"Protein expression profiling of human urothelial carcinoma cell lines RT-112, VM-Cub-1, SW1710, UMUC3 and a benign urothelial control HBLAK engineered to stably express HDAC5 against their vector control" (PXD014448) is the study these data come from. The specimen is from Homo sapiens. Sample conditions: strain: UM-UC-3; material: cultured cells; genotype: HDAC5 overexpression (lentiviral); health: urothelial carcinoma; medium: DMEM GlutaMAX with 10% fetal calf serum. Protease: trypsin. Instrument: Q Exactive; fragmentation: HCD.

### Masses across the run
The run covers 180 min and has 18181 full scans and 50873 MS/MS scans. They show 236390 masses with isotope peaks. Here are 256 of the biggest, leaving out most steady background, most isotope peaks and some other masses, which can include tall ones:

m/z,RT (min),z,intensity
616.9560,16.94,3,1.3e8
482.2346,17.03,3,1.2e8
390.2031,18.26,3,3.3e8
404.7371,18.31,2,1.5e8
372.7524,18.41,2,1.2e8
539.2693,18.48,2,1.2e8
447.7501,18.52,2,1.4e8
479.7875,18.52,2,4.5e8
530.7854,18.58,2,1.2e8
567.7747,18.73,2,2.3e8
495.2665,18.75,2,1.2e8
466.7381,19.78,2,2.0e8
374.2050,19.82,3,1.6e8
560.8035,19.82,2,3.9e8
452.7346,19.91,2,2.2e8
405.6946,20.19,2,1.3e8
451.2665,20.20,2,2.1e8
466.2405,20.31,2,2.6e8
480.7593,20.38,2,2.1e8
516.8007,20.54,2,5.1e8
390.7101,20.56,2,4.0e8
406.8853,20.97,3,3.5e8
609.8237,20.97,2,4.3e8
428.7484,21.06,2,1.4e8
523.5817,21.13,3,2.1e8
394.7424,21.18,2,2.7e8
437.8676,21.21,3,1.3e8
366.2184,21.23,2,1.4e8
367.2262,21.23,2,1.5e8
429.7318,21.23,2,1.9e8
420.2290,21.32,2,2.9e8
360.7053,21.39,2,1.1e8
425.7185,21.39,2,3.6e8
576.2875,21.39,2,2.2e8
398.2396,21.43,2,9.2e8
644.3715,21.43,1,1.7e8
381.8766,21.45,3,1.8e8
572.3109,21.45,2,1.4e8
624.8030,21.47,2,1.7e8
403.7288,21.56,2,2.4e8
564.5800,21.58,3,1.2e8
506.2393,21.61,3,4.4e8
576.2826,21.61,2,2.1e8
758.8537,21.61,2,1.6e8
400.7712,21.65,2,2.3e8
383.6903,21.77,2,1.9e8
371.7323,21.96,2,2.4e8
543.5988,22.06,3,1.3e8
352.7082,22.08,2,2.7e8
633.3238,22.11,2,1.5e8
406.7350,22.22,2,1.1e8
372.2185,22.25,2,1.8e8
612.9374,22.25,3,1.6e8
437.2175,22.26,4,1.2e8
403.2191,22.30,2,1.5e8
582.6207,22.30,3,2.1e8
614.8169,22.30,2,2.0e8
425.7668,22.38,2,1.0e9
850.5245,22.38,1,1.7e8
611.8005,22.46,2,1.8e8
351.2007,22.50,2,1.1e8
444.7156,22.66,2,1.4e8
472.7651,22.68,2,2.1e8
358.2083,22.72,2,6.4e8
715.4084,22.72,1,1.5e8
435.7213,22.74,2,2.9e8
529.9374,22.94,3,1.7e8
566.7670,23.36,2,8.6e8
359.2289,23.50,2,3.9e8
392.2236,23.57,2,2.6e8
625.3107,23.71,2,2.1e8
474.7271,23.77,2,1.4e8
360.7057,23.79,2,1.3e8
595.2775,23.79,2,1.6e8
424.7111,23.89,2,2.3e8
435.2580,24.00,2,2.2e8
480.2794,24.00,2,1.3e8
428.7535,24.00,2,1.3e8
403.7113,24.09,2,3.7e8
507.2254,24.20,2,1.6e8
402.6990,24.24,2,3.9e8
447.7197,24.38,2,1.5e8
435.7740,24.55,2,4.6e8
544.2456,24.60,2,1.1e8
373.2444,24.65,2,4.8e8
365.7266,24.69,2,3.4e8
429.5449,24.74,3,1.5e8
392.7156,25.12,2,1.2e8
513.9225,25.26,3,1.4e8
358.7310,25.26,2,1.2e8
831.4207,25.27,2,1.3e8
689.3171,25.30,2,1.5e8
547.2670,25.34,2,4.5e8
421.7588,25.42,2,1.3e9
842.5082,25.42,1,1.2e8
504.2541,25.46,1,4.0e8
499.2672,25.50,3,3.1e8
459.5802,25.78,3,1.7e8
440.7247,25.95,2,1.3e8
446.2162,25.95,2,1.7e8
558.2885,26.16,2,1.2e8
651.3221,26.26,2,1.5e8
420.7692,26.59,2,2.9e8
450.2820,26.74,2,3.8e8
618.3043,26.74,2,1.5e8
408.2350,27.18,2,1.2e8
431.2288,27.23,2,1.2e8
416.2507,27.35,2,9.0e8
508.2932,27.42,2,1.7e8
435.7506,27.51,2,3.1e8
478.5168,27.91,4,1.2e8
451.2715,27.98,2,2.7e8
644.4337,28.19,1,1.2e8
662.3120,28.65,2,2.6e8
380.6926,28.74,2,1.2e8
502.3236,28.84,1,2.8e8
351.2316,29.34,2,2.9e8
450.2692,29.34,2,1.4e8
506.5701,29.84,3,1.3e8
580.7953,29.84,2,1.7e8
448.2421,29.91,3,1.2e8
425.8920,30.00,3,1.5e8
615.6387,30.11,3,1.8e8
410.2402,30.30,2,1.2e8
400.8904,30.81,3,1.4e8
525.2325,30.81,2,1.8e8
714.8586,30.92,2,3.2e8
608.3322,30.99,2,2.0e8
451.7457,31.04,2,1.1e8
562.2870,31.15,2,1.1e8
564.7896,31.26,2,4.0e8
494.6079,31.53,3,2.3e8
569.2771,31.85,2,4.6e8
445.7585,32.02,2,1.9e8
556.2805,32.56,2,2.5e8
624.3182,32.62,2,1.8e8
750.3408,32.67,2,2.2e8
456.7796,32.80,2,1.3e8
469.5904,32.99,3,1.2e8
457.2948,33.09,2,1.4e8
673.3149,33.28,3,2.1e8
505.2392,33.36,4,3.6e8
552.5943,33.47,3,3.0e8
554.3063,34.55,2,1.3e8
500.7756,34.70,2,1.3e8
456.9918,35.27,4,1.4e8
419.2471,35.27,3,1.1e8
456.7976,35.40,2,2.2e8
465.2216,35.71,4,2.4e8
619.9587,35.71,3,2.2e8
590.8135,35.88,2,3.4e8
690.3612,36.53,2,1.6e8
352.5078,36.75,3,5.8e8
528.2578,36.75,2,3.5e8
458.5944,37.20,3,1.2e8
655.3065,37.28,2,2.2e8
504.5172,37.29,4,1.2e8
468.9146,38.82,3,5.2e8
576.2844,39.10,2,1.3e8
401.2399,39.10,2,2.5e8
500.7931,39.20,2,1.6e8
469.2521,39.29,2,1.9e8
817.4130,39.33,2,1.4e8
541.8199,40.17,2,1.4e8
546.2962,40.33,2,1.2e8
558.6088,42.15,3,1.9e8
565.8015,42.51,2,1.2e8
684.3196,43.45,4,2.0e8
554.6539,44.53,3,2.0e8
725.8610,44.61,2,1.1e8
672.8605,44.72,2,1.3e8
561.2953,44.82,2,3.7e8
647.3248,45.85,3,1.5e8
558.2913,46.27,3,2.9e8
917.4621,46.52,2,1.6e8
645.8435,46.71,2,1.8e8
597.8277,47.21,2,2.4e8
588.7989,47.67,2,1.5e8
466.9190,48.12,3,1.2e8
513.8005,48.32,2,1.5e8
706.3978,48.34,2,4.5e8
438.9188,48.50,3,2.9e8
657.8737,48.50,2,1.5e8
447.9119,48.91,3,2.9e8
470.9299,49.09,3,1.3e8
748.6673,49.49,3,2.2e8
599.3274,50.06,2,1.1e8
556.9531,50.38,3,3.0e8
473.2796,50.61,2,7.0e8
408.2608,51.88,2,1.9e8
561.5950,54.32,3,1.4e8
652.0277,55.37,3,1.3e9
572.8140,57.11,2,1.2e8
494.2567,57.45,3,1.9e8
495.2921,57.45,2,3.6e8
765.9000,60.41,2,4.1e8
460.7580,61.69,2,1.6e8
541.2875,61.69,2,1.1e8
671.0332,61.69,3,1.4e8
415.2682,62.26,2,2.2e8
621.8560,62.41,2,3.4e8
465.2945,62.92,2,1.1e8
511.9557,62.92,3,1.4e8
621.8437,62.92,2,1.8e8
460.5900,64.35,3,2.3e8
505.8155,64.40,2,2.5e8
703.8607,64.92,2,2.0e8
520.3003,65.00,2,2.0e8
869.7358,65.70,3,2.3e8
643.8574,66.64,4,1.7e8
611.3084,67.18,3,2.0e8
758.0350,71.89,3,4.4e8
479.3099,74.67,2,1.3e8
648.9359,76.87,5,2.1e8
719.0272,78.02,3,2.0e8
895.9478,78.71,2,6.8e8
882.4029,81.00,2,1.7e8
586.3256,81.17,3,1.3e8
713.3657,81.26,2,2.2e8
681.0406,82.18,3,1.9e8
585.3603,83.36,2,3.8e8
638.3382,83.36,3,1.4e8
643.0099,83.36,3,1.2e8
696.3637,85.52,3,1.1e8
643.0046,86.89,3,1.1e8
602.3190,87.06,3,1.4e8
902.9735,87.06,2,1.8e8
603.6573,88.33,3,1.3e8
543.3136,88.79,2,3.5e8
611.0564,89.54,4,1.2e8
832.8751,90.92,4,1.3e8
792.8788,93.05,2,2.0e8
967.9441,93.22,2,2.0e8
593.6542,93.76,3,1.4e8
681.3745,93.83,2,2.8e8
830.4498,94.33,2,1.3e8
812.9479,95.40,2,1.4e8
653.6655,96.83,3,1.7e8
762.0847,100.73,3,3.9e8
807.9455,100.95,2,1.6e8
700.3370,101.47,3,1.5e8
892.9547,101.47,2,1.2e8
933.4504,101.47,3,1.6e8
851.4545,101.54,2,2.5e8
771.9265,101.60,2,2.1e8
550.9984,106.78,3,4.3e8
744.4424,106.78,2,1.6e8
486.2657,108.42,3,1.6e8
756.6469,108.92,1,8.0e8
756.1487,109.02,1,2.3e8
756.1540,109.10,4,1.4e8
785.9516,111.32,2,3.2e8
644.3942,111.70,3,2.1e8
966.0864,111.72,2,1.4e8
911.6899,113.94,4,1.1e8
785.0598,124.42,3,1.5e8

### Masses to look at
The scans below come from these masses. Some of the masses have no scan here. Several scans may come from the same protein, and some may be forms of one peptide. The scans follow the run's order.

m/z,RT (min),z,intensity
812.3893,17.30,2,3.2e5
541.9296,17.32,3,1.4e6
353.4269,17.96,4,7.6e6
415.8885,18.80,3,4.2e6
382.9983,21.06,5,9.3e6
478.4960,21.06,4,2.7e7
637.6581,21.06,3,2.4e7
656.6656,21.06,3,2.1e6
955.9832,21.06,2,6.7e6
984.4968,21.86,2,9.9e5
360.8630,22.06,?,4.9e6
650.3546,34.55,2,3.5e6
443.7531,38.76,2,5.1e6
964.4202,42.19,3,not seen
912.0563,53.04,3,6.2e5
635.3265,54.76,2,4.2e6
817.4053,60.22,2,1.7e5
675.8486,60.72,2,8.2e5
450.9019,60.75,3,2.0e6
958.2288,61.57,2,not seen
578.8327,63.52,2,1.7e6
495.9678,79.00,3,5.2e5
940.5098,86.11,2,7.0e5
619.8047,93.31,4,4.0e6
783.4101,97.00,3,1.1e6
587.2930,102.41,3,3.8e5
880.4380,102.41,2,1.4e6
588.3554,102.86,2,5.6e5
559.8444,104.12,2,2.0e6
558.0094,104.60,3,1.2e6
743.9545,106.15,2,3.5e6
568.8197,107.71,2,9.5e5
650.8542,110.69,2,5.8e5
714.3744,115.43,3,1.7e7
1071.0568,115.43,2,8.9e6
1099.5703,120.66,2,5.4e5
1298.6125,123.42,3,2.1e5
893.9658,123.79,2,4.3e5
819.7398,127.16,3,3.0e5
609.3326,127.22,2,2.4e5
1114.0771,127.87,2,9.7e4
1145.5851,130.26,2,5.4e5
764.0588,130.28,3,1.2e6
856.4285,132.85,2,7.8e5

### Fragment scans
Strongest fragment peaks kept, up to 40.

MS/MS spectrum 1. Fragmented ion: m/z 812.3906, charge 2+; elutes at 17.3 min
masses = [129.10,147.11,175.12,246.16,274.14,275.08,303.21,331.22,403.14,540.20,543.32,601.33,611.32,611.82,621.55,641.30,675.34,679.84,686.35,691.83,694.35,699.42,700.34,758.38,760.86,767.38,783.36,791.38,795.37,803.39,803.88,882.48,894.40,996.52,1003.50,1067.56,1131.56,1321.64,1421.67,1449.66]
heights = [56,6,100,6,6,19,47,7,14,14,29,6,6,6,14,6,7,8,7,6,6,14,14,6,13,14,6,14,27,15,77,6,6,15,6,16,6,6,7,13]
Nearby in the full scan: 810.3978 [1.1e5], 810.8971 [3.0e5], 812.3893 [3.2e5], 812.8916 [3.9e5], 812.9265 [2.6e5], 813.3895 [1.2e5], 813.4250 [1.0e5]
Candidates, best first: {"NC[+57.0215]QHANAERPTVAR": 0.99}
From: U3 small nucleolar RNA-associated protein 18 homolog (UTP18, Q9Y5J1)
Explained peaks: y1 at 175.12, y2 at 246.16, y5 at 543.32, y6 at 699.42, y11^2 at 611.32, b2 at 275.08, b3 at 403.14, b4 at 540.20, b13 at 1449.66, y8-NH3 at 882.48, y9-NH3 at 996.52, y10-NH3 at 1067.56, a13 at 1421.67, precursor-H2O^2 at 803.39, precursor-NH3^2 at 803.88, y11^2 M+1 at 611.82

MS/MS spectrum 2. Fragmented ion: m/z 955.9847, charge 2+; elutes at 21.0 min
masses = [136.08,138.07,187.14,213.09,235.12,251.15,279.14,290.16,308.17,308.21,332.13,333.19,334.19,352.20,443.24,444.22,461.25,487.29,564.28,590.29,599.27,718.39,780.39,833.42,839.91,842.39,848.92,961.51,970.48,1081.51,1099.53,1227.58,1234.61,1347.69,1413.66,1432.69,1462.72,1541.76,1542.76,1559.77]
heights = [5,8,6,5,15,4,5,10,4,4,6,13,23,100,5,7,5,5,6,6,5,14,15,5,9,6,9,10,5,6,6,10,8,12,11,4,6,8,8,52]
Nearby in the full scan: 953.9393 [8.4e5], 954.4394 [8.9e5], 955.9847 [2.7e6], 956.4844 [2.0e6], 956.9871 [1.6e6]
Candidates, best first: {"TLHPDLGTDKDKEQWK": 0.99}
From: L-lactate dehydrogenase A chain (LDHA, P00338)
Explained peaks: y2 at 333.19, y3 at 461.25, y4 at 590.29, y5 at 718.39, y7 at 961.51, y10 at 1234.61, y11 at 1347.69, y12 at 1462.72, y13 at 1559.77, y13^2 at 780.39, y14^2 at 848.92, b3 at 352.20, b5 at 564.28, y3-H2O at 443.24, y3-NH3 at 444.22, y13-H2O at 1541.76, y13-NH3 at 1542.76, y14-H2O^2 at 839.91, b3-H2O at 334.19, a2 at 187.14, int(PD) at 213.09, int(HP) at 235.12, int(LH) at 251.15, int(PDLGTD) at 599.27

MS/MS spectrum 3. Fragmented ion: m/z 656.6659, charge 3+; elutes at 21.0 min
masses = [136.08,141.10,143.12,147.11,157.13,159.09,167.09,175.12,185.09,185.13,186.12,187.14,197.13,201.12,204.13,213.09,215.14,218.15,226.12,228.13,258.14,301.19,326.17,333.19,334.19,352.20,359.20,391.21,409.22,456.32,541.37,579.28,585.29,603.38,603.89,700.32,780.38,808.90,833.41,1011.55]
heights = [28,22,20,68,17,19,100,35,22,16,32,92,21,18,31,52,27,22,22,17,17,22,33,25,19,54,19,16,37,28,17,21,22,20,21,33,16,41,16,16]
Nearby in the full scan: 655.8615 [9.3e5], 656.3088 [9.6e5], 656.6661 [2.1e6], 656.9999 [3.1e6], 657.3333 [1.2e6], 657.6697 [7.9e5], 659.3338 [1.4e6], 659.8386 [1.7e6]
Candidates, best first: {"TLHPDLGTDK[+57.0215]DKEQWK": 0.15, "TLH[+57.0215]PDLGTDKDKEQWK": 0.10}
From: L-lactate dehydrogenase A chain (LDHA, P00338), if the peptide is right
Explained peaks (first sequence): y1 at 147.11, y2 at 333.19, y6 at 833.41, y13^2 at 808.90, y14^3 at 585.29, b2 at 215.14, b3 at 352.20, b2-H2O at 197.13, b3-H2O at 334.19, a2 at 187.14, int(PDL) at 326.17, imm. W at 159.09

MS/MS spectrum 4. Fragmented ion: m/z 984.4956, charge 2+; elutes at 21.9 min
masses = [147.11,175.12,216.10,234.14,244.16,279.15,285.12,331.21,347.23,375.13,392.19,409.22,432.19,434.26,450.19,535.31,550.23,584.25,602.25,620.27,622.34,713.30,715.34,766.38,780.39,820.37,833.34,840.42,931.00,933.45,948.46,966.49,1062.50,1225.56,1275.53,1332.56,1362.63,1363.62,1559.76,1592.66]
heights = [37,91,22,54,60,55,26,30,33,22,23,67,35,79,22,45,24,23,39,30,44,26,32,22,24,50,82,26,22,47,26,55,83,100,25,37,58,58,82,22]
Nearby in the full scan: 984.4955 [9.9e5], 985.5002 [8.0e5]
Candidates, best first: {"TLH[+57.0215]PDLGTDKDKEQWK": 0.15, "[+57.0215]-TLHPDLGTDKDKEQWK": 0.15}
From: L-lactate dehydrogenase A chain (LDHA, P00338), if the peptide is right
Explained peaks (first sequence): y1 at 147.11, y13 at 1559.76, y13^2 at 780.39, b3 at 409.22

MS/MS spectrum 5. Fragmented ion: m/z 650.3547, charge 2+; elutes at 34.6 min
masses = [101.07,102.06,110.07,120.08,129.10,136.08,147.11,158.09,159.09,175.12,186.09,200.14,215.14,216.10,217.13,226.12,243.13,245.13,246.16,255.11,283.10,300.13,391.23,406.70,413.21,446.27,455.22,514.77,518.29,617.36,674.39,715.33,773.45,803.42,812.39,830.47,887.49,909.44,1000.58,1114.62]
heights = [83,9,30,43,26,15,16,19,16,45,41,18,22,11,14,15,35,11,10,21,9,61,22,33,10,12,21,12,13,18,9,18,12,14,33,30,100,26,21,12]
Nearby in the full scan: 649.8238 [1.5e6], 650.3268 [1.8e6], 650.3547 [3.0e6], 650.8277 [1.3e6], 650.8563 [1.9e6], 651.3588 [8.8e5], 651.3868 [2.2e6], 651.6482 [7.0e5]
Candidates, best first: {"[+57.0215]-AGNLGGGVVTIER": 0.70}
From: Large ribosomal subunit protein eL22 (RPL22, P35268), if the peptide is right
Explained peaks: y1 at 175.12, y4 at 518.29, y5 at 617.36, y7 at 773.45, y8 at 830.47, y9 at 887.49, y10 at 1000.58, y11 at 1114.62, b2 at 186.09, b3 at 300.13, b4 at 413.21, b3-NH3 at 283.10, a1 at 101.07, a2 at 158.09, int(TI) at 215.14, int(IE) at 243.13, imm. E at 102.06

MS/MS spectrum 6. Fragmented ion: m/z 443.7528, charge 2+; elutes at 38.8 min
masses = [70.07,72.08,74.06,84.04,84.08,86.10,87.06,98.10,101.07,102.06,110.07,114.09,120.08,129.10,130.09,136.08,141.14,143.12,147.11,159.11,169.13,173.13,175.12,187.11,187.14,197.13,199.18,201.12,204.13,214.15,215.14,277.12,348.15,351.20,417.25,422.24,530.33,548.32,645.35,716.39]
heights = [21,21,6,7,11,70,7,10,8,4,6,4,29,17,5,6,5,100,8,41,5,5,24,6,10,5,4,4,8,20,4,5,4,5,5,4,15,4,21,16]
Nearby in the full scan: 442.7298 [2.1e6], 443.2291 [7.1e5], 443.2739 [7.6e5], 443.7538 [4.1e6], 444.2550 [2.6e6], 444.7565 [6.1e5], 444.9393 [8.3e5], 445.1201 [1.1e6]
Candidates, best first: {"IQDLIER": 0.98}
From: Isoform 2 of TNFAIP3-interacting protein 3 (TNIP3, Q96KP6-2) (or a close relative)
Explained peaks: y1 at 175.12, y3 at 417.25, y4 at 530.33, y5 at 645.35, a2 at 214.15, imm. E-H2O at 84.04, imm. L/I at 86.10, imm. Q at 101.07, imm. E at 102.06

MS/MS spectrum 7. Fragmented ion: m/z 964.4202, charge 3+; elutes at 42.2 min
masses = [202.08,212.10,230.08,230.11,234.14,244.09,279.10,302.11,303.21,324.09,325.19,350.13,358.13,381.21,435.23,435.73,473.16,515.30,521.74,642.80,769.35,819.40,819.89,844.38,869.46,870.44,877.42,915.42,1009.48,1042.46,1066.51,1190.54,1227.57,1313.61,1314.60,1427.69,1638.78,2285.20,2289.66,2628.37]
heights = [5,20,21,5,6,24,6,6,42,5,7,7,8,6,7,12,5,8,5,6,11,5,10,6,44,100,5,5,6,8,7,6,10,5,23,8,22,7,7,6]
Candidates, best first: {"NDQDTWDYTNPNLSGQGDPGSNPN[+0.9840]KR": 0.90}
From: Heterogeneous nuclear ribonucleoprotein L (HNRNPL, P14866)
Explained peaks: y2 at 303.21, y8 at 870.44, y8^2 at 435.73, y12 at 1227.57, y13 at 1314.60, y14 at 1427.69, y16 at 1638.78, y16^2 at 819.89, b2 at 230.08, b3 at 358.13, b4 at 473.16, a2 at 202.08, int(NP) at 212.10, int(DQ) at 244.09, int(DY) at 279.10, int(WD) at 302.11, int(PNL) at 325.19

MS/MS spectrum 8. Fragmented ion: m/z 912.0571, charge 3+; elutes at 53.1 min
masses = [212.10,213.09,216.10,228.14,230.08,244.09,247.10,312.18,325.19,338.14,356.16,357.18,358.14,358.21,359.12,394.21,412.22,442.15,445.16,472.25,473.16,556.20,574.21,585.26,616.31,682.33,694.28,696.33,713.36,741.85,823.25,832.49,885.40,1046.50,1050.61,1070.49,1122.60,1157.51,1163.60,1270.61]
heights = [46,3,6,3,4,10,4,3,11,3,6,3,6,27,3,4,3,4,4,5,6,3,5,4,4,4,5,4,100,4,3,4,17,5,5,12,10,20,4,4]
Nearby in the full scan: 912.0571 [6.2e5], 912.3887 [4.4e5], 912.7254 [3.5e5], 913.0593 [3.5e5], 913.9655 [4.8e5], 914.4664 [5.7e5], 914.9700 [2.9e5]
Against scan 7, this peptide measures about 157.09 Da lighter. Shared peaks include scan 7's b2, b3 and b4. Shifted by that mass, divided by the ion's charge: that scan's y8 to 713.36 (y7 here), y8^2 to 357.18 (y7^2 here), y12 to 1070.49 (y11 here), y13 to 1157.51 (y12 here), y14 to 1270.61 (y13 here).
Candidates, best first: {"NDQDTWDYTNPNLSGQGDPGSNPNK": 0.99}
From: Heterogeneous nuclear ribonucleoprotein L (HNRNPL, P14866)
Explained peaks: y3 at 358.21, y4 at 472.25, y6 at 616.31, y7 at 713.36, y7^2 at 357.18, y9 at 885.40, y11 at 1070.49, y12 at 1157.51, y13 at 1270.61, b2 at 230.08, b3 at 358.14, b4 at 473.16, b5 at 574.21, y7-NH3 at 696.33, b5-H2O at 556.20, int(NP) at 212.10, int(DP) at 213.09, int(TN) at 216.10, int(NL) at 228.14, int(DQ) at 244.09, int(PNL) at 325.19, int(PGSN) at 356.16, int(DQD) at 359.12, int(PNLS) at 412.22

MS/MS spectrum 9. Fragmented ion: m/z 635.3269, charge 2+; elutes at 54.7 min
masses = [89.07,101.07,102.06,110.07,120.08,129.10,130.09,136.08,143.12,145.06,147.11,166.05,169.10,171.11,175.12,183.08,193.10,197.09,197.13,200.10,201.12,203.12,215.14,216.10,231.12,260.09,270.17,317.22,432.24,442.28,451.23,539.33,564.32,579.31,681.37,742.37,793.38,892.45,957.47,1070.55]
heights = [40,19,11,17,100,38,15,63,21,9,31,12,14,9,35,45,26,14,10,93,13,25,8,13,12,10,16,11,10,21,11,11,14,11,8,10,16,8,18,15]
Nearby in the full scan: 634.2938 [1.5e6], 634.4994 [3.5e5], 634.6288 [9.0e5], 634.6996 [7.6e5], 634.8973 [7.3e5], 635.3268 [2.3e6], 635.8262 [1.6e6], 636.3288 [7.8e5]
Candidates, best first: {"AQLSQYFDAVK": 0.99}
From: WW domain-binding protein 11 (WBP11, Q9Y2W2)
Explained peaks: y1 at 147.11, y3 at 317.22, y4 at 432.24, y5 at 579.31, y6 at 742.37, y8 at 957.47, y9 at 1070.55, b2 at 200.10, y1-H2O at 129.10, y1-NH3 at 130.09, b2-NH3 at 183.08, int(AV-CO) at 143.12, int(AV) at 171.11, int(LS) at 201.12, int(SQ) at 216.10, imm. Q at 101.07, imm. F at 120.08, imm. Y at 136.08

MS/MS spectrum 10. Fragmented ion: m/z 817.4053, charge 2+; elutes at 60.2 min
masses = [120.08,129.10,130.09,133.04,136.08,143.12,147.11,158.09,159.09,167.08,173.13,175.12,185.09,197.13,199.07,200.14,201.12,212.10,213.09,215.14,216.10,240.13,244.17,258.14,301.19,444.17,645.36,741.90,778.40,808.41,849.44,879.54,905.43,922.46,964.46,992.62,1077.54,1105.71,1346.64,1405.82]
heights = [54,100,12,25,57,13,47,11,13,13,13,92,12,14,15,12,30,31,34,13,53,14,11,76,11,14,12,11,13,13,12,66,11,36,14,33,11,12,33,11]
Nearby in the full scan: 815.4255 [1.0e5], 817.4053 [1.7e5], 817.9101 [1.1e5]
Candidates, best first: {"[+57.0215]-SPSDLLDASAVSATSR": 0.15, "SPSD[+57.0215]LLDASAVSATSR": 0.10}
From: Syntaxin-10 (STX10, O60499), if the peptide is right
Explained peaks (first sequence): y1 at 175.12, y8 at 778.40, y9 at 849.44, y10 at 964.46, y11 at 1077.54, b4 at 444.17, y1-NH3 at 158.09, precursor-H2O^2 at 808.41

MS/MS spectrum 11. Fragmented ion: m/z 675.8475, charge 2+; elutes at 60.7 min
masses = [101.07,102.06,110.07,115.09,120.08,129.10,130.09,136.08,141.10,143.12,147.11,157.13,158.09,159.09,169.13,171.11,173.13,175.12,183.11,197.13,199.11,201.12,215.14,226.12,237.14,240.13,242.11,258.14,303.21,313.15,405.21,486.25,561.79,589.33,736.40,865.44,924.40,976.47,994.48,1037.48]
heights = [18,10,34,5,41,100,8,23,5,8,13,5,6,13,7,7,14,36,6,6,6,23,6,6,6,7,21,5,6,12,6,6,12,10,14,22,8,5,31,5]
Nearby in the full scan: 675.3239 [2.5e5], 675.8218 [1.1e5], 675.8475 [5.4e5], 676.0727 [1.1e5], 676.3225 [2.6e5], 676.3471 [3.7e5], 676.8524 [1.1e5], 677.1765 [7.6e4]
Candidates, best first: {"DLKEEFTEALR": 0.99}
From: Tripeptidyl-peptidase 2 (TPP2, P29144)
Explained peaks: y1 at 175.12, y5 at 589.33, y6 at 736.40, y7 at 865.44, y8 at 994.48, y9^2 at 561.79, b4 at 486.25, y1-NH3 at 158.09, y8-H2O at 976.47, a2 at 201.12, imm. E at 102.06, imm. F at 120.08

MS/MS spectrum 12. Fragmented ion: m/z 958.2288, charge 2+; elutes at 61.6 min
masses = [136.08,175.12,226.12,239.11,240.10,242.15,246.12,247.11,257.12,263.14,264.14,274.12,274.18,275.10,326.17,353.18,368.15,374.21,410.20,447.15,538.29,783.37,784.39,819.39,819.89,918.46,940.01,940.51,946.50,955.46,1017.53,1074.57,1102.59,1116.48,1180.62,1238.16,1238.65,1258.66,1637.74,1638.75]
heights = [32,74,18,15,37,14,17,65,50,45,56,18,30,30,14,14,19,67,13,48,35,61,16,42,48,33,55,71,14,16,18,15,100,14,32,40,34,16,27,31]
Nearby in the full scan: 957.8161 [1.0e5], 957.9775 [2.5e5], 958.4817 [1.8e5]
Candidates, best first: no peptide assigned

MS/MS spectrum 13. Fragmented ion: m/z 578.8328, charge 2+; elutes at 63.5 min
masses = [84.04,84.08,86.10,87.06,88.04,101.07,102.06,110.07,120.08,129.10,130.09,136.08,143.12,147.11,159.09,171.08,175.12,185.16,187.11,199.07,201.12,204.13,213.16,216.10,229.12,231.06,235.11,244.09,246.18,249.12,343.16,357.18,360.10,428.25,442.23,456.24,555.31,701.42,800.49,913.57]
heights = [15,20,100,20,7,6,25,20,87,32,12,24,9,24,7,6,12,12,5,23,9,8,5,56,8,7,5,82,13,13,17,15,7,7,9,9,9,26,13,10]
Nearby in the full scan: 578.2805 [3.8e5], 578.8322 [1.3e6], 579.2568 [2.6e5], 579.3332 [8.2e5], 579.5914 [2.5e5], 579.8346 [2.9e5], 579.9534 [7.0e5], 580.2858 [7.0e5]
Candidates, best first: {"[+57.0215]-GELVGGLDIVK": 0.70}
From: Glutaredoxin-3 (GLRX3, O76003), if the peptide is right
Explained peaks: y1 at 147.11, y2 at 246.18, y7 at 701.42, y8 at 800.49, y9 at 913.57, b2 at 244.09, b3 at 357.18, b4 at 456.24, y1-H2O at 129.10, y1-NH3 at 130.09, a1 at 87.06, a2 at 216.10, a4 at 428.25, int(LV-CO) at 185.16, int(LD-CO) at 201.12, int(LV) at 213.16, int(LD) at 229.12, int(GGLD) at 343.16, imm. E-H2O at 84.04, imm. K-NH3 at 84.08, imm. L/I at 86.10, imm. D at 88.04, imm. E at 102.06

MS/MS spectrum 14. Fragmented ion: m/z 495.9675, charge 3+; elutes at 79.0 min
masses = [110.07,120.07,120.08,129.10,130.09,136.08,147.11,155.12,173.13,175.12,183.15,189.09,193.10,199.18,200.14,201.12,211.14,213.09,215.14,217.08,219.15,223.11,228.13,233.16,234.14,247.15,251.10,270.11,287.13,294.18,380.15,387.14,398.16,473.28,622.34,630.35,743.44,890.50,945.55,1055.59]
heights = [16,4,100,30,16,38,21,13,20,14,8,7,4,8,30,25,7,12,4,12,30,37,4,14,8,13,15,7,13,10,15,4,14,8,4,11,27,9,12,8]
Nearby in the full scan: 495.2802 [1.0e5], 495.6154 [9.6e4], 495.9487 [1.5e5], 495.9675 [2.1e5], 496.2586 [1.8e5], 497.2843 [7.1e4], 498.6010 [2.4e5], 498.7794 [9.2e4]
Candidates, best first: {"[+57.0215]-AVSILPLLGHGVPR": 0.35}
From: WW domain-binding protein 11 (WBP11, Q9Y2W2), if the peptide is right
Explained peaks: y1 at 175.12, y6 at 622.34, y9^2 at 473.28, b2 at 228.13, a2 at 200.14, imm. H at 110.07

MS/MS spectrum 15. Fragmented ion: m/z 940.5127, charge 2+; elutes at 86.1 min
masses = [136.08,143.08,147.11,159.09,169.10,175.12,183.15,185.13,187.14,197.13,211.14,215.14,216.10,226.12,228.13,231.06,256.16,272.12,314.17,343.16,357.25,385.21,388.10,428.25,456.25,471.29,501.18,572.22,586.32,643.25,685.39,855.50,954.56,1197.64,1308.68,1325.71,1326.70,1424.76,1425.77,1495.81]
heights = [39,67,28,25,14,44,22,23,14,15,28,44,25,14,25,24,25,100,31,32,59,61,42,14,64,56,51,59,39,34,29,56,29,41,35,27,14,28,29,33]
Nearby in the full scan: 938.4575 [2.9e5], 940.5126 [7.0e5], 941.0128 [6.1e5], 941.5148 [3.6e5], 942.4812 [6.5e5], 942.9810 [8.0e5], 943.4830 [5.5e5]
Candidates, best first: {"AAELAVQNEVGLVDNPLK": 0.99}
From: DnaJ homolog subfamily C member 17 (DNAJC17, Q9NVM6)
Explained peaks: y1 at 147.11, y3 at 357.25, y4 at 471.29, y5 at 586.32, y6 at 685.39, y8 at 855.50, y9 at 954.56, y11 at 1197.64, y12 at 1325.71, y13 at 1424.76, y14 at 1495.81, b2 at 143.08, b3 at 272.12, b4 at 385.21, b5 at 456.25, y12-NH3 at 1308.68, a5 at 428.25, int(PL-CO) at 183.15, int(LA) at 185.13, int(PL) at 211.14, int(VQ) at 228.13, int(AEL) at 314.17, int(NEV) at 343.16, y13 M+1 at 1425.77

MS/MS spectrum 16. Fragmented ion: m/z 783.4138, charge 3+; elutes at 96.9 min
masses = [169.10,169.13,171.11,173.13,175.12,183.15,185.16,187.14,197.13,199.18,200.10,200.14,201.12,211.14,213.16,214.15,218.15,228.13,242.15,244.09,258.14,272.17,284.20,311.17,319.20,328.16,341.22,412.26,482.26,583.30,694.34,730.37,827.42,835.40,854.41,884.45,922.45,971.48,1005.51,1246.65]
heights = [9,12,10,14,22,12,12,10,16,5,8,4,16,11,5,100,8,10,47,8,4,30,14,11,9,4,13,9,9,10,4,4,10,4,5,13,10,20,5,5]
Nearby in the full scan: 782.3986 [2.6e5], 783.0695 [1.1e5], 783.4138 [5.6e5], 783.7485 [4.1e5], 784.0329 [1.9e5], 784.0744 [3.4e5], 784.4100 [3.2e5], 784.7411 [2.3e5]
Candidates, best first: {"[+57.0215]-ALVAIGTHDLDTLSGPFTYTAK": 0.75}
From: Phenylalanine--tRNA ligase beta subunit (FARSB, Q9NSD9), if the peptide is right
Explained peaks: y2 at 218.15, y3 at 319.20, y4 at 482.26, y5 at 583.30, y6 at 730.37, y7 at 827.42, y8 at 884.45, y9 at 971.48, b2 at 242.15, b3 at 341.22, b4 at 412.26, y2-H2O at 200.14, y2-NH3 at 201.12, b12-H2O at 1246.65, a2 at 214.15, int(VA) at 171.11, int(LV-CO) at 185.16, int(LV) at 213.16, int(LSG) at 258.14, int(LVA) at 284.20

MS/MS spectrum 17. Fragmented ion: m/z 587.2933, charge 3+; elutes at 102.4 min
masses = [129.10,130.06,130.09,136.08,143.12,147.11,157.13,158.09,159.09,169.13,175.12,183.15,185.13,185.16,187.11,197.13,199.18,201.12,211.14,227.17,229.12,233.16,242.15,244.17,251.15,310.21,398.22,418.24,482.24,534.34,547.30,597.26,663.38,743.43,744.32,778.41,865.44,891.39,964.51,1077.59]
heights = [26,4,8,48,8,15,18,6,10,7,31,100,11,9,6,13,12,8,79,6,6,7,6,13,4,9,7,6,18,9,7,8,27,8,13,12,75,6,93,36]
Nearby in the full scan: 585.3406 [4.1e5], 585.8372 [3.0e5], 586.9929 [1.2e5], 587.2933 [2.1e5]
Candidates, best first: {"ALSEQINIFFDYSGR": 0.90}
From: Cytoplasmic dynein 1 intermediate chain 2 (DYNC1I2, Q13409)
Explained peaks: y1 at 175.12, y4 at 482.24, y5 at 597.26, y6 at 744.32, y7 at 891.39, b2 at 185.13, y1-NH3 at 158.09, a2 at 157.13, a3 at 244.17, imm. Y at 136.08

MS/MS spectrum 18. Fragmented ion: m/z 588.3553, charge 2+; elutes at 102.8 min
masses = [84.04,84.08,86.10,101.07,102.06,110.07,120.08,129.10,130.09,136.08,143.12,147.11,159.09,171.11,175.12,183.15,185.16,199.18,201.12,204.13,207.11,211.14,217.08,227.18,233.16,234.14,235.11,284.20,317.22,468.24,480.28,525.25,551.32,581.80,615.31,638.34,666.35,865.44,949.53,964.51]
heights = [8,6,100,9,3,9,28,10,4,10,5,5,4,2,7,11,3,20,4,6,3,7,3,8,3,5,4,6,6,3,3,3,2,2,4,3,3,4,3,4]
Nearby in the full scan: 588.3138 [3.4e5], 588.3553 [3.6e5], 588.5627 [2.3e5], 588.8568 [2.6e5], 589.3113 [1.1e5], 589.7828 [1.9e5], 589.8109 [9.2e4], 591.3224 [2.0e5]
Candidates, best first: unknown

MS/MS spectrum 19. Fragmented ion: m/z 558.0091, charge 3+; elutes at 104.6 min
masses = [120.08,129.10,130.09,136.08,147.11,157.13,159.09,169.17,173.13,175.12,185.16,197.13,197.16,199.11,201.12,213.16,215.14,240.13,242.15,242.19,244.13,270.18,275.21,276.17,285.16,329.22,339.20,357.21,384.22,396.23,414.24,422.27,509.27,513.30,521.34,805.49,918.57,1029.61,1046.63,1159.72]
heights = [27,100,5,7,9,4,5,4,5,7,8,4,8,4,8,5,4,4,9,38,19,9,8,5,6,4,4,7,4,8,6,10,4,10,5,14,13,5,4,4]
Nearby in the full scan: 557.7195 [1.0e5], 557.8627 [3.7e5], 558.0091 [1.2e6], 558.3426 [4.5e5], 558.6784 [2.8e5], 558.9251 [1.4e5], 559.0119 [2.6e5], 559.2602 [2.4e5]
Candidates, best first: {"[+57.0215]-VISGVLQLGNIVFKK": 0.70}
From: Myosin-9 (MYH9, P35579), if the peptide is right
Explained peaks: y1 at 147.11, y2 at 275.21, y3 at 422.27, y4 at 521.34, y7 at 805.49, y8 at 918.57, y9 at 1046.63, y10 at 1159.72, b2 at 270.18, b3 at 357.21, b4 at 414.24, b5 at 513.30, y1-NH3 at 130.09, y9-NH3 at 1029.61, b3-H2O at 339.20, b4-H2O at 396.23, a1 at 129.10, a2 at 242.19, a3 at 329.22, int(IS-CO) at 173.13, int(VL-CO) at 185.16, int(IS) at 201.12, int(VL) at 213.16, int(LQ) at 242.15, int(SGV) at 244.13, int(FK) at 276.17, int(LGN) at 285.16, int(GNIV) at 384.22, imm. F at 120.08

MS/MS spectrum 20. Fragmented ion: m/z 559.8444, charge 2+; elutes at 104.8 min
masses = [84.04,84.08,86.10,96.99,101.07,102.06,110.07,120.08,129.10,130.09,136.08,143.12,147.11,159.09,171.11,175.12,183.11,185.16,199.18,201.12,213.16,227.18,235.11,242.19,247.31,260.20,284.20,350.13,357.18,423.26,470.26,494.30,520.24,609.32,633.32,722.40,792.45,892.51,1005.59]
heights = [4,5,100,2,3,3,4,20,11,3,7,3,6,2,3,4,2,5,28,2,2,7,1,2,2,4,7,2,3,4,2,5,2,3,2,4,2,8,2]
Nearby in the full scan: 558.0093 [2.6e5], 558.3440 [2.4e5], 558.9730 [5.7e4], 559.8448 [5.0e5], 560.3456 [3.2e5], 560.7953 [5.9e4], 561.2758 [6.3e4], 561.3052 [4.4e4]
Candidates, best first: {"ILGLLDAYLK": 0.99}
From: Elongation factor 1-gamma (EEF1G, P26641)
Explained peaks: y1 at 147.11, y2 at 260.20, y3 at 423.26, y4 at 494.30, y5 at 609.32, y6 at 722.40, y8 at 892.51, y9 at 1005.59, b2 at 227.18, b3 at 284.20, y1-H2O at 129.10, y1-NH3 at 130.09, y2-H2O at 242.19, a2 at 199.18, int(LG-CO) at 143.12, int(LG) at 171.11, int(AY) at 235.11, int(DAY) at 350.13, imm. K-NH3 at 84.08, imm. L/I at 86.10, imm. Y at 136.08

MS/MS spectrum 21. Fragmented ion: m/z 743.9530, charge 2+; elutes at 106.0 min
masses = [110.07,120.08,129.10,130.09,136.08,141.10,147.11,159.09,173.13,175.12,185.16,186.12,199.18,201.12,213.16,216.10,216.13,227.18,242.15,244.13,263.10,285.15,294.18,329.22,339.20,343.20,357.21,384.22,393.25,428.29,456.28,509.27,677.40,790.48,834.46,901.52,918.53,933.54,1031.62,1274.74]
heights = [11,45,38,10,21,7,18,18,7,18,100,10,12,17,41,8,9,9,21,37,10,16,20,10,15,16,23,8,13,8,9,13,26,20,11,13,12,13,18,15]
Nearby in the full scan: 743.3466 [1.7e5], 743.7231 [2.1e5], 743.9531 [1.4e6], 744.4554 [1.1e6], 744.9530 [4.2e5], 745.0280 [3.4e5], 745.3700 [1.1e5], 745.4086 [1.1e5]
Candidates, best first: {"VISGVLQLGNIVFK": 0.99}
From: Myosin-9 (MYH9, P35579)
Explained peaks: y1 at 147.11, y2 at 294.18, y3 at 393.25, y6 at 677.40, y7 at 790.48, y8 at 918.53, y9 at 1031.62, y12 at 1274.74, b2 at 213.16, b4 at 357.21, b5 at 456.28, y1-H2O at 129.10, y1-NH3 at 130.09, y8-NH3 at 901.52, b4-H2O at 339.20, a2 at 185.16, a4 at 329.22, int(IS-CO) at 173.13, int(IS) at 201.12, int(LQ) at 242.15, int(SGV) at 244.13, int(LGN) at 285.15, int(GNIV) at 384.22, imm. F at 120.08

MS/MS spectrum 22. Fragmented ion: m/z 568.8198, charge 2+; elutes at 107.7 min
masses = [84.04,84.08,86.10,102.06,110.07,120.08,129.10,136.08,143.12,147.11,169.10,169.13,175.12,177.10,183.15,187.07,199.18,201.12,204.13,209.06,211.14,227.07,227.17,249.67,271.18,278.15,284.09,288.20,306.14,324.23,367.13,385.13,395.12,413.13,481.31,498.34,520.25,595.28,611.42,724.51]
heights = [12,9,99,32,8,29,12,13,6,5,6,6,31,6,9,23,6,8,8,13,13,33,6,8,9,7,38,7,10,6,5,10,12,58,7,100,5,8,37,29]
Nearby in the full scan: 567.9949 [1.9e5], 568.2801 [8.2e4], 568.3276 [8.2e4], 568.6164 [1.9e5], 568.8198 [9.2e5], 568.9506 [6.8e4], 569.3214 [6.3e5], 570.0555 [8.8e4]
Candidates, best first: {"EN[-17.0265]GELLPILR": 0.75}
From: Glutaredoxin-3 (GLRX3, O76003), if the peptide is right
Explained peaks: y1 at 175.12, y2 at 288.20, y4 at 498.34, y5 at 611.42, y6 at 724.51, b2 at 227.07, b3 at 284.09, b4 at 413.13, y2-NH3 at 271.18, y4-NH3 at 481.31, b2-H2O at 209.06, b4-H2O at 395.12, a1 at 102.06, a4 at 385.13, int(LP-CO) at 183.15, int(GE) at 187.07, int(LL-CO) at 199.18, int(LP) at 211.14, int(LL) at 227.17, int(LLP) at 324.23, imm. E-H2O at 84.04, imm. L/I at 86.10

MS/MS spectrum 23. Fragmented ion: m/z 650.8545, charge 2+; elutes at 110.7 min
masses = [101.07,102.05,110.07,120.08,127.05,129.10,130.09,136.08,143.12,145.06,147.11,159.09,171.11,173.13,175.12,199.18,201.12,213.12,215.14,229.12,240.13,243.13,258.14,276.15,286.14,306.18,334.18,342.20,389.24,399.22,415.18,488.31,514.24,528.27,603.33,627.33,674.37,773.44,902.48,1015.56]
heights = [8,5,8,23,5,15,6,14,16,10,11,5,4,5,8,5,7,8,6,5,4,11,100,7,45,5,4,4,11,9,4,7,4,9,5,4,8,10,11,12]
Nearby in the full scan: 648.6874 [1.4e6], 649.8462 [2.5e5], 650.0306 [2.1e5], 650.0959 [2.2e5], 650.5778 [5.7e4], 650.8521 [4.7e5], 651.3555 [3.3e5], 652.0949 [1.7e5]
Candidates, best first: {"[+57.0215]-DLLEVADVLEK": 0.70}
From: GrpE protein homolog 1, mitochondrial (GRPEL1, Q9HAV7), if the peptide is right
Explained peaks: y1 at 147.11, y2 at 276.15, y3 at 389.24, y4 at 488.31, y5 at 603.33, y6 at 674.37, y7 at 773.44, y8 at 902.48, y9 at 1015.56, b2 at 286.14, b3 at 399.22, b4 at 528.27, b5 at 627.33, y1-H2O at 129.10, y1-NH3 at 130.09, a1 at 145.06, a2 at 258.14, int(VA-CO) at 143.12, int(VA) at 171.11, int(EV-CO) at 201.12, int(LE-CO) at 215.14, int(EV) at 229.12, int(LE) at 243.13, int(LEV) at 342.20, int(EVAD) at 415.18, imm. E at 102.05

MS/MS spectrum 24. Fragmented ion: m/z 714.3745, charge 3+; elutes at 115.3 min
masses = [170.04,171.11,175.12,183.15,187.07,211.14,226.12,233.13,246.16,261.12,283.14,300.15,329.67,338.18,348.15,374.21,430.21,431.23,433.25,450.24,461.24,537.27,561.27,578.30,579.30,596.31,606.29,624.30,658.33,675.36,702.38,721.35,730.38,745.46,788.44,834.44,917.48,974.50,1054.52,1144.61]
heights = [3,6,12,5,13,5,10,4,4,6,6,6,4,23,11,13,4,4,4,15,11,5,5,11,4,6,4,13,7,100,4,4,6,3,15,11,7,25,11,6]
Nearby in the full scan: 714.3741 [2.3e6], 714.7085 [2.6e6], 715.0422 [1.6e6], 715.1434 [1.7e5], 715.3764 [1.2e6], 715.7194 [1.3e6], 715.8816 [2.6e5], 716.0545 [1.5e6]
Candidates, best first: {"SPYLYPLYGLGELPQGFAR": 0.99}
From: Rab GDP dissociation inhibitor beta (GDI2, P50395) (or a close relative)
Explained peaks: y1 at 175.12, y2 at 246.16, y4 at 450.24, y5 at 578.30, y6 at 675.36, y6^2 at 338.18, y7 at 788.44, y8 at 917.48, y9 at 974.50, y11 at 1144.61, b3 at 348.15, b4 at 461.24, b5 at 624.30, b6 at 721.35, b7 at 834.44, b9 at 1054.52, y5-NH3 at 561.27, y6-NH3 at 658.33, y6-NH3^2 at 329.67, b5-H2O at 606.29, a5 at 596.31, int(GL) at 171.11, int(PL-CO) at 183.15, int(GE) at 187.07, int(PL) at 211.14, int(PQ) at 226.12, int(PY-CO) at 233.13, int(PY) at 261.12, int(PQG) at 283.14, int(LGE) at 300.15, int(PYL) at 374.21, int(PQGF) at 430.21, int(PLYG) at 431.23, int(PYLY) at 537.27

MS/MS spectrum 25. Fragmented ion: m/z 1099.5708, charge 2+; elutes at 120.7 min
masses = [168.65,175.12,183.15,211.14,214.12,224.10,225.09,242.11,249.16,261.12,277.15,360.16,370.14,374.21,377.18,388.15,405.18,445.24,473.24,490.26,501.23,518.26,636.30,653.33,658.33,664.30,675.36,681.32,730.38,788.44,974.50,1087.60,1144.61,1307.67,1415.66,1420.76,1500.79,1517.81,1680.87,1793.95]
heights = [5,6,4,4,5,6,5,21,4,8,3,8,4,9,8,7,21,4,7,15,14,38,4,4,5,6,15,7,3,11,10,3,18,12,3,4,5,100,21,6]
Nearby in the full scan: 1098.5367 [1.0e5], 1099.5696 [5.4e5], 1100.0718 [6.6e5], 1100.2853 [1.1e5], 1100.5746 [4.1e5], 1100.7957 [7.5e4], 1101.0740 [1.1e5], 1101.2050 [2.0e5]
Against scan 24, the neutral mass is about 57.03 Da heavier. Shared peaks include that scan's y1, y6, y7, y9 and y11. Moved by the same mass: scan 24's b3 to 405.18, b4 to 518.26, b5 to 681.32.
Candidates, best first: {"[+57.0215]-SPYLYPLYGLGELPQGFAR": 0.70}
From: Rab GDP dissociation inhibitor beta (GDI2, P50395) (or a close relative), if the peptide is right
Explained peaks: y1 at 175.12, y6 at 675.36, y7 at 788.44, y9 at 974.50, y10 at 1087.60, y11 at 1144.61, y12 at 1307.67, y13 at 1420.76, y14 at 1517.81, y15 at 1680.87, y16 at 1793.95, b2 at 242.11, b3 at 405.18, b4 at 518.26, b5 at 681.32, y6-NH3 at 658.33, y14-NH3 at 1500.79, b2-H2O at 224.10, a2 at 214.12, a3 at 377.18, a4 at 490.26, a5 at 653.33, int(PL-CO) at 183.15, int(PL) at 211.14, int(YL-CO) at 249.16, int(PY) at 261.12, int(YL) at 277.15, int(PYL) at 374.21

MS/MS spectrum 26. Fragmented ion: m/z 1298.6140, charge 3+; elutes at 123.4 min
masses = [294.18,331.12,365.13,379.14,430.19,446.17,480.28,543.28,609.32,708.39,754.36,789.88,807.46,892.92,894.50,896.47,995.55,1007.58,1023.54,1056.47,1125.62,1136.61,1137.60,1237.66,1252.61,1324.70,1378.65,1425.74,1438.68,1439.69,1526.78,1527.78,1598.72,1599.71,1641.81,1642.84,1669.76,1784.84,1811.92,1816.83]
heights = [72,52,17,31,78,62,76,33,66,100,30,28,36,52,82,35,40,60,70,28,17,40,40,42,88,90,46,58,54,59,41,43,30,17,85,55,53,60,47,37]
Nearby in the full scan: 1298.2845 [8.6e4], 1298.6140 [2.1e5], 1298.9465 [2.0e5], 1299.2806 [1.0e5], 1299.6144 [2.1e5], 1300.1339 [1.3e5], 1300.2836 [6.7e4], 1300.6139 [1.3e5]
Candidates, best first: unidentified

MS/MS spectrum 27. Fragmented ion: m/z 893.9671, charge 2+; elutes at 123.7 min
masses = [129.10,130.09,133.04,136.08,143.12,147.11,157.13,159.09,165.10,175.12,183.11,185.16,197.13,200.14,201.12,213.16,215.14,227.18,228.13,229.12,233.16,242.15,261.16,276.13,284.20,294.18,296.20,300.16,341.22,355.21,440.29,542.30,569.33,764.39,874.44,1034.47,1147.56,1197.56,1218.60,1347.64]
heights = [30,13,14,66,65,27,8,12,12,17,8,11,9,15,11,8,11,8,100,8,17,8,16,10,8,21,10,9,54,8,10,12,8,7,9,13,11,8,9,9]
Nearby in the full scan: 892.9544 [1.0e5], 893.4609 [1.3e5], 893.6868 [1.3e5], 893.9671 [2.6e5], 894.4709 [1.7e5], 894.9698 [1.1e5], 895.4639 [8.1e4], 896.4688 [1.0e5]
Candidates, best first: {"[+57.0215]-IGLVEALC[+57.0215]GFQFTFK": 0.70}
From: DnaJ homolog subfamily A member 2 (DNAJA2, O60884), if the peptide is right
Explained peaks: y1 at 147.11, y2 at 294.18, y4 at 542.30, y7 at 874.44, y8 at 1034.47, y9 at 1147.56, y10 at 1218.60, y11 at 1347.64, b2 at 228.13, b3 at 341.22, b4 at 440.29, b5 at 569.33, y1-H2O at 129.10, y1-NH3 at 130.09, a1 at 143.12, a2 at 200.14, int(LV-CO) at 185.16, int(VE-CO) at 201.12, int(LV) at 213.16, int(VE) at 229.12, int(FQ) at 276.13, int(VEA) at 300.16, imm. C(cam) at 133.04

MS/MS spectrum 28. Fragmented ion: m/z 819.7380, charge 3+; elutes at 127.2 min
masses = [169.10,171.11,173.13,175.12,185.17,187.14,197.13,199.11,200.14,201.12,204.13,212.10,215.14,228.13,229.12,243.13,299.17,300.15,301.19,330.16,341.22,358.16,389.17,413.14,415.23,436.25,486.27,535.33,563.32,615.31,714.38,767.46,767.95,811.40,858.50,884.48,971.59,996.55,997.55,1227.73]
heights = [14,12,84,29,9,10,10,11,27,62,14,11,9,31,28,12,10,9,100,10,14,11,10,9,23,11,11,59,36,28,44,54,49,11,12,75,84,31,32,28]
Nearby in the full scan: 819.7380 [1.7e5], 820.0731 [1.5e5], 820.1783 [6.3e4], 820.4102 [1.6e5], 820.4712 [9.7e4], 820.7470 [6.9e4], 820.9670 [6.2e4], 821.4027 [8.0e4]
Candidates, best first: {"SIEWDLEDLEETIGIVEANPGK": 0.90}
From: Syntaxin-10 (STX10, O60499)
Explained peaks: y2 at 204.13, y3 at 301.19, y4 at 415.23, y5 at 486.27, y6 at 615.31, y7 at 714.38, y9 at 884.48, b2 at 201.12, b3 at 330.16, a2 at 173.13, int(IG) at 171.11, int(TI-CO) at 187.14, int(TI-H2O) at 197.13, int(NP) at 212.10, int(TI) at 215.14, int(DL) at 229.12, int(IE) at 243.13, int(VEA) at 300.15, int(DLE) at 358.16

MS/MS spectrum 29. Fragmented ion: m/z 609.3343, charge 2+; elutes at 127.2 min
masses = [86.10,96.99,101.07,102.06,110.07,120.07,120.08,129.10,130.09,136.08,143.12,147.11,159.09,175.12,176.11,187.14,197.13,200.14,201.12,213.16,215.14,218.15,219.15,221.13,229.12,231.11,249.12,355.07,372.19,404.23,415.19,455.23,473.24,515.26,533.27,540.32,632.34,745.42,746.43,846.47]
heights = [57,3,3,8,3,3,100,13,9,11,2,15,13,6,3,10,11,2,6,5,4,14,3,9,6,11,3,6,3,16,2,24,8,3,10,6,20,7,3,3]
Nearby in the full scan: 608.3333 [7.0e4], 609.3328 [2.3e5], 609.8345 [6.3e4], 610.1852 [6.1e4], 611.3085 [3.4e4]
Candidates, best first: {"[-17.0265]-QLFTLVEWAK": 0.99}
From: Retinoic acid receptor RXR-beta (RXRB, P28702) (or a close relative)
Explained peaks: y1 at 147.11, y2 at 218.15, y3 at 404.23, y4 at 533.27, y5 at 632.34, y6 at 745.42, y7 at 846.47, b3 at 372.19, b4 at 473.24, y1-H2O at 129.10, y1-NH3 at 130.09, y2-H2O at 200.14, y2-NH3 at 201.12, y4-H2O at 515.26, b4-H2O at 455.23, a2 at 197.13, int(TL-CO) at 187.14, int(LV) at 213.16, int(TL) at 215.14, int(FT-CO) at 221.13, int(VE) at 229.12, int(FT-H2O) at 231.11, int(FT) at 249.12, int(VEW) at 415.19, imm. L/I at 86.10, imm. Q at 101.07, imm. E at 102.06, imm. F at 120.08, imm. W at 159.09

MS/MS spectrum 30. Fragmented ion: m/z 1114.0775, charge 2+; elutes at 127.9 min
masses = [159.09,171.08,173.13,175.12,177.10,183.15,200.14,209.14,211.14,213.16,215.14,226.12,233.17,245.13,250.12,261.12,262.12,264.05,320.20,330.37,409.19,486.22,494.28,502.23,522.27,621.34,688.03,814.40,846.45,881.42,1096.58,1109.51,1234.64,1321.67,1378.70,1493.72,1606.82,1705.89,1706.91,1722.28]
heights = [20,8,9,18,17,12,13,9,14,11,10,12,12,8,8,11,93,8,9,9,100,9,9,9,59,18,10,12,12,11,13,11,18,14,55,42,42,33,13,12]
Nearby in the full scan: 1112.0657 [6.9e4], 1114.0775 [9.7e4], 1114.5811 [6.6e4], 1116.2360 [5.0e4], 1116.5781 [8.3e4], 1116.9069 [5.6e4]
Candidates, best first: {"[+57.0215]-FGFIVIDGSGALFGTLQGNTR": 0.70}
From: Eukaryotic peptide chain release factor subunit 1 (ETF1, P62495), if the peptide is right
Explained peaks: y1 at 175.12, y8 at 846.45, y13 at 1321.67, y14 at 1378.70, y15 at 1493.72, y16 at 1606.82, y17 at 1705.89, b2 at 262.12, b3 at 409.19, b4 at 522.27, b5 at 621.34, b12 at 1234.64, a1 at 177.10, a4 at 494.28, int(IV) at 213.16, int(TL) at 215.14

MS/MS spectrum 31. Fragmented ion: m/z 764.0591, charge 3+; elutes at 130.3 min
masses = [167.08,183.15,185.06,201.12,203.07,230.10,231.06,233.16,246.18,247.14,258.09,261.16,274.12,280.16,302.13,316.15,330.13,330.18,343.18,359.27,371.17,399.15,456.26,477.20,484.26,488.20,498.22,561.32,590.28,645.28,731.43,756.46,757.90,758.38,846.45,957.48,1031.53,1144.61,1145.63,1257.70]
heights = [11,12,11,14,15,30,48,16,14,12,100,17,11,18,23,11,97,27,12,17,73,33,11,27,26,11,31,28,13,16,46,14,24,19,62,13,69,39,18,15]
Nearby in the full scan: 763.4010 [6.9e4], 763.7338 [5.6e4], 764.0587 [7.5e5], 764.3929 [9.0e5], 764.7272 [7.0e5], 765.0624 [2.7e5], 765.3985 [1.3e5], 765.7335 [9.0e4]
Candidates, best first: {"DDVFLSVPC[+57.0215]ILGQN[+0.9840]GISDLVK": 0.99}
From: L-lactate dehydrogenase A chain (LDHA, P00338)
Explained peaks: y2 at 246.18, y3 at 359.27, y5 at 561.32, y7 at 731.43, y8 at 846.45, y10 at 1031.53, y11 at 1144.61, y12 at 1257.70, y14^2 at 757.90, b2 at 231.06, b3 at 330.13, b4 at 477.20, b5 at 590.28, y9-NH3 at 957.48, a2 at 203.07, a3 at 302.13, precursor-NH3^3 at 758.38, int(LS) at 201.12, int(PC[+57.0215]-CO) at 230.10, int(FL-CO) at 233.16, int(VF) at 247.14, int(PC[+57.0215]) at 258.09, int(FL) at 261.16, int(C[+57.0215]I) at 274.12, int(ISD) at 316.15, int(PC[+57.0215]I) at 371.17, int(PC[+57.0215]IL) at 484.26

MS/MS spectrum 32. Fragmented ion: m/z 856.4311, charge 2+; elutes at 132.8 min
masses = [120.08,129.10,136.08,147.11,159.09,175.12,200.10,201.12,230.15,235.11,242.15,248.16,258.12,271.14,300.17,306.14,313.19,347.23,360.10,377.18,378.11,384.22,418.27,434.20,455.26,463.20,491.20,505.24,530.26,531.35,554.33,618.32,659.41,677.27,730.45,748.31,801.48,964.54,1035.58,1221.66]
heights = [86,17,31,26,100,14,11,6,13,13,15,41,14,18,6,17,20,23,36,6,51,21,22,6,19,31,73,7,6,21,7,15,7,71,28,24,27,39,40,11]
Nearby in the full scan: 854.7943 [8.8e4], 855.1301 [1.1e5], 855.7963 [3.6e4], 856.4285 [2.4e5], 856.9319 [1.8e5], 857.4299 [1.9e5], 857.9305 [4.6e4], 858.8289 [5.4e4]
Candidates, best first: {"C[+39.9949]SFLWAYAAQLAVTK": 0.70}
From: Putative E3 ubiquitin-protein ligase UBR7 (UBR7, Q8N806), if the peptide is right
Explained peaks: y1 at 147.11, y2 at 248.16, y3 at 347.23, y4 at 418.27, y5 at 531.35, y6 at 659.41, y7 at 730.45, y8 at 801.48, y9 at 964.54, y10 at 1035.58, y11 at 1221.66, b3 at 378.11, b4 at 491.20, b5 at 677.27, b6 at 748.31, y1-H2O at 129.10, y2-H2O at 230.15, b3-H2O at 360.10, a4 at 463.20, int(AQ) at 200.10, int(VT) at 201.12, int(SF) at 235.11, int(QL) at 242.15, int(WA) at 258.12, int(AAQ) at 271.14, int(LW) at 300.17, int(AYA) at 306.14, int(AQL) at 313.19, int(AYAA) at 377.18, int(AAQL) at 384.22, int(YAAQ) at 434.20, imm. F at 120.08, imm. Y at 136.08, imm. W at 159.09

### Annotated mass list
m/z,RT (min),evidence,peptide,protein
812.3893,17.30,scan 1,NC[+57.0215]QHANAERPTVAR,UTP18
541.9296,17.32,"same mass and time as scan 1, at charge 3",NC[+57.0215]QHANAERPTVAR,UTP18
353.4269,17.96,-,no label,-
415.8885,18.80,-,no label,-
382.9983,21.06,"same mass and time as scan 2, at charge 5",TLHPDLGTDKDKEQWK,LDHA
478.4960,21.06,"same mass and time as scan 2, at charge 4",TLHPDLGTDKDKEQWK,LDHA
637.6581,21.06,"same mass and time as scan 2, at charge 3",TLHPDLGTDKDKEQWK,LDHA
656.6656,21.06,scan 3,TLHPDLGTDK[+57.0215]DKEQWK (only a guess),"LDHA, if the peptide is right"
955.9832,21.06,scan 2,TLHPDLGTDKDKEQWK,LDHA
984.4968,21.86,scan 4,TLH[+57.0215]PDLGTDKDKEQWK (only a guess),"LDHA, if the peptide is right"
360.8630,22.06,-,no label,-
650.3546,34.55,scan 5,[+57.0215]-AGNLGGGVVTIER (uncertain),"RPL22, if the peptide is right"
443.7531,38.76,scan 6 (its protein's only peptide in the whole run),IQDLIER,TNIP3 (or a close relative) (rests on one peptide)
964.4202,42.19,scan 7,NDQDTWDYTNPNLSGQGDPGSNPN[+0.9840]KR,HNRNPL
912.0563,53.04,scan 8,NDQDTWDYTNPNLSGQGDPGSNPNK,HNRNPL
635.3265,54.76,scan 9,AQLSQYFDAVK,WBP11
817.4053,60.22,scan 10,[+57.0215]-SPSDLLDASAVSATSR (only a guess),"STX10, if the peptide is right"
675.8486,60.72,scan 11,DLKEEFTEALR,TPP2
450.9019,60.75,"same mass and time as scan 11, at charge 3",DLKEEFTEALR,TPP2
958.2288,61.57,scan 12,no label,-
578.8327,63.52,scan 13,[+57.0215]-GELVGGLDIVK (uncertain),"GLRX3, if the peptide is right"
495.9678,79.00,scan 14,[+57.0215]-AVSILPLLGHGVPR (only a guess),"WBP11, if the peptide is right"
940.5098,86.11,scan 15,AAELAVQNEVGLVDNPLK,DNAJC17
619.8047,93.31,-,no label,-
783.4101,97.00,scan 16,[+57.0215]-ALVAIGTHDLDTLSGPFTYTAK (uncertain),"FARSB, if the peptide is right"
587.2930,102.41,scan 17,ALSEQINIFFDYSGR,DYNC1I2
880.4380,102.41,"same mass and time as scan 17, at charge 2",ALSEQINIFFDYSGR,DYNC1I2
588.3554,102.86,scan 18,no label,-
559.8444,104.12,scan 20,ILGLLDAYLK,EEF1G
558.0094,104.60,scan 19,[+57.0215]-VISGVLQLGNIVFKK (uncertain),"MYH9, if the peptide is right"
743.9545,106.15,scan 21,VISGVLQLGNIVFK,MYH9
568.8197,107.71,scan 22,EN[-17.0265]GELLPILR (uncertain),"GLRX3, if the peptide is right"
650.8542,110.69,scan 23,[+57.0215]-DLLEVADVLEK (uncertain),"GRPEL1, if the peptide is right"
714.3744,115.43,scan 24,SPYLYPLYGLGELPQGFAR,GDI2 (or a close relative)
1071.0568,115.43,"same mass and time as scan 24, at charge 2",SPYLYPLYGLGELPQGFAR,GDI2 (or a close relative)
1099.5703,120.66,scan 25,[+57.0215]-SPYLYPLYGLGELPQGFAR (uncertain),"GDI2 (or a close relative), if the peptide is right"
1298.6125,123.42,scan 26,no label,-
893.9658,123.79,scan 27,[+57.0215]-IGLVEALC[+57.0215]GFQFTFK (uncertain),"DNAJA2, if the peptide is right"
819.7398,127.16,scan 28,SIEWDLEDLEETIGIVEANPGK,STX10
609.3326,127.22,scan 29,[-17.0265]-QLFTLVEWAK,RXRB (or a close relative)
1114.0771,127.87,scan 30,[+57.0215]-FGFIVIDGSGALFGTLQGNTR (uncertain),"ETF1, if the peptide is right"
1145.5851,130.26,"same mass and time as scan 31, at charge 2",DDVFLSVPC[+57.0215]ILGQN[+0.9840]GISDLVK,LDHA
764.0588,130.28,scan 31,DDVFLSVPC[+57.0215]ILGQN[+0.9840]GISDLVK,LDHA
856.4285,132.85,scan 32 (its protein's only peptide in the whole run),C[+39.9949]SFLWAYAAQLAVTK (uncertain),"UBR7, if the peptide is right (rests on one peptide)"

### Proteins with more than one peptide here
- Scans 2 and 31: 2 peptides of L-lactate dehydrogenase A chain (LDHA, P00338). These scans cover residues 213-228 and 285-305 of its 332 residues. Scans 3 and 4 may belong here too.
- Scans 7 and 8: 2 peptides of Heterogeneous nuclear ribonucleoprotein L (HNRNPL, P14866). These scans cover residues 278-303 of its 589 residues.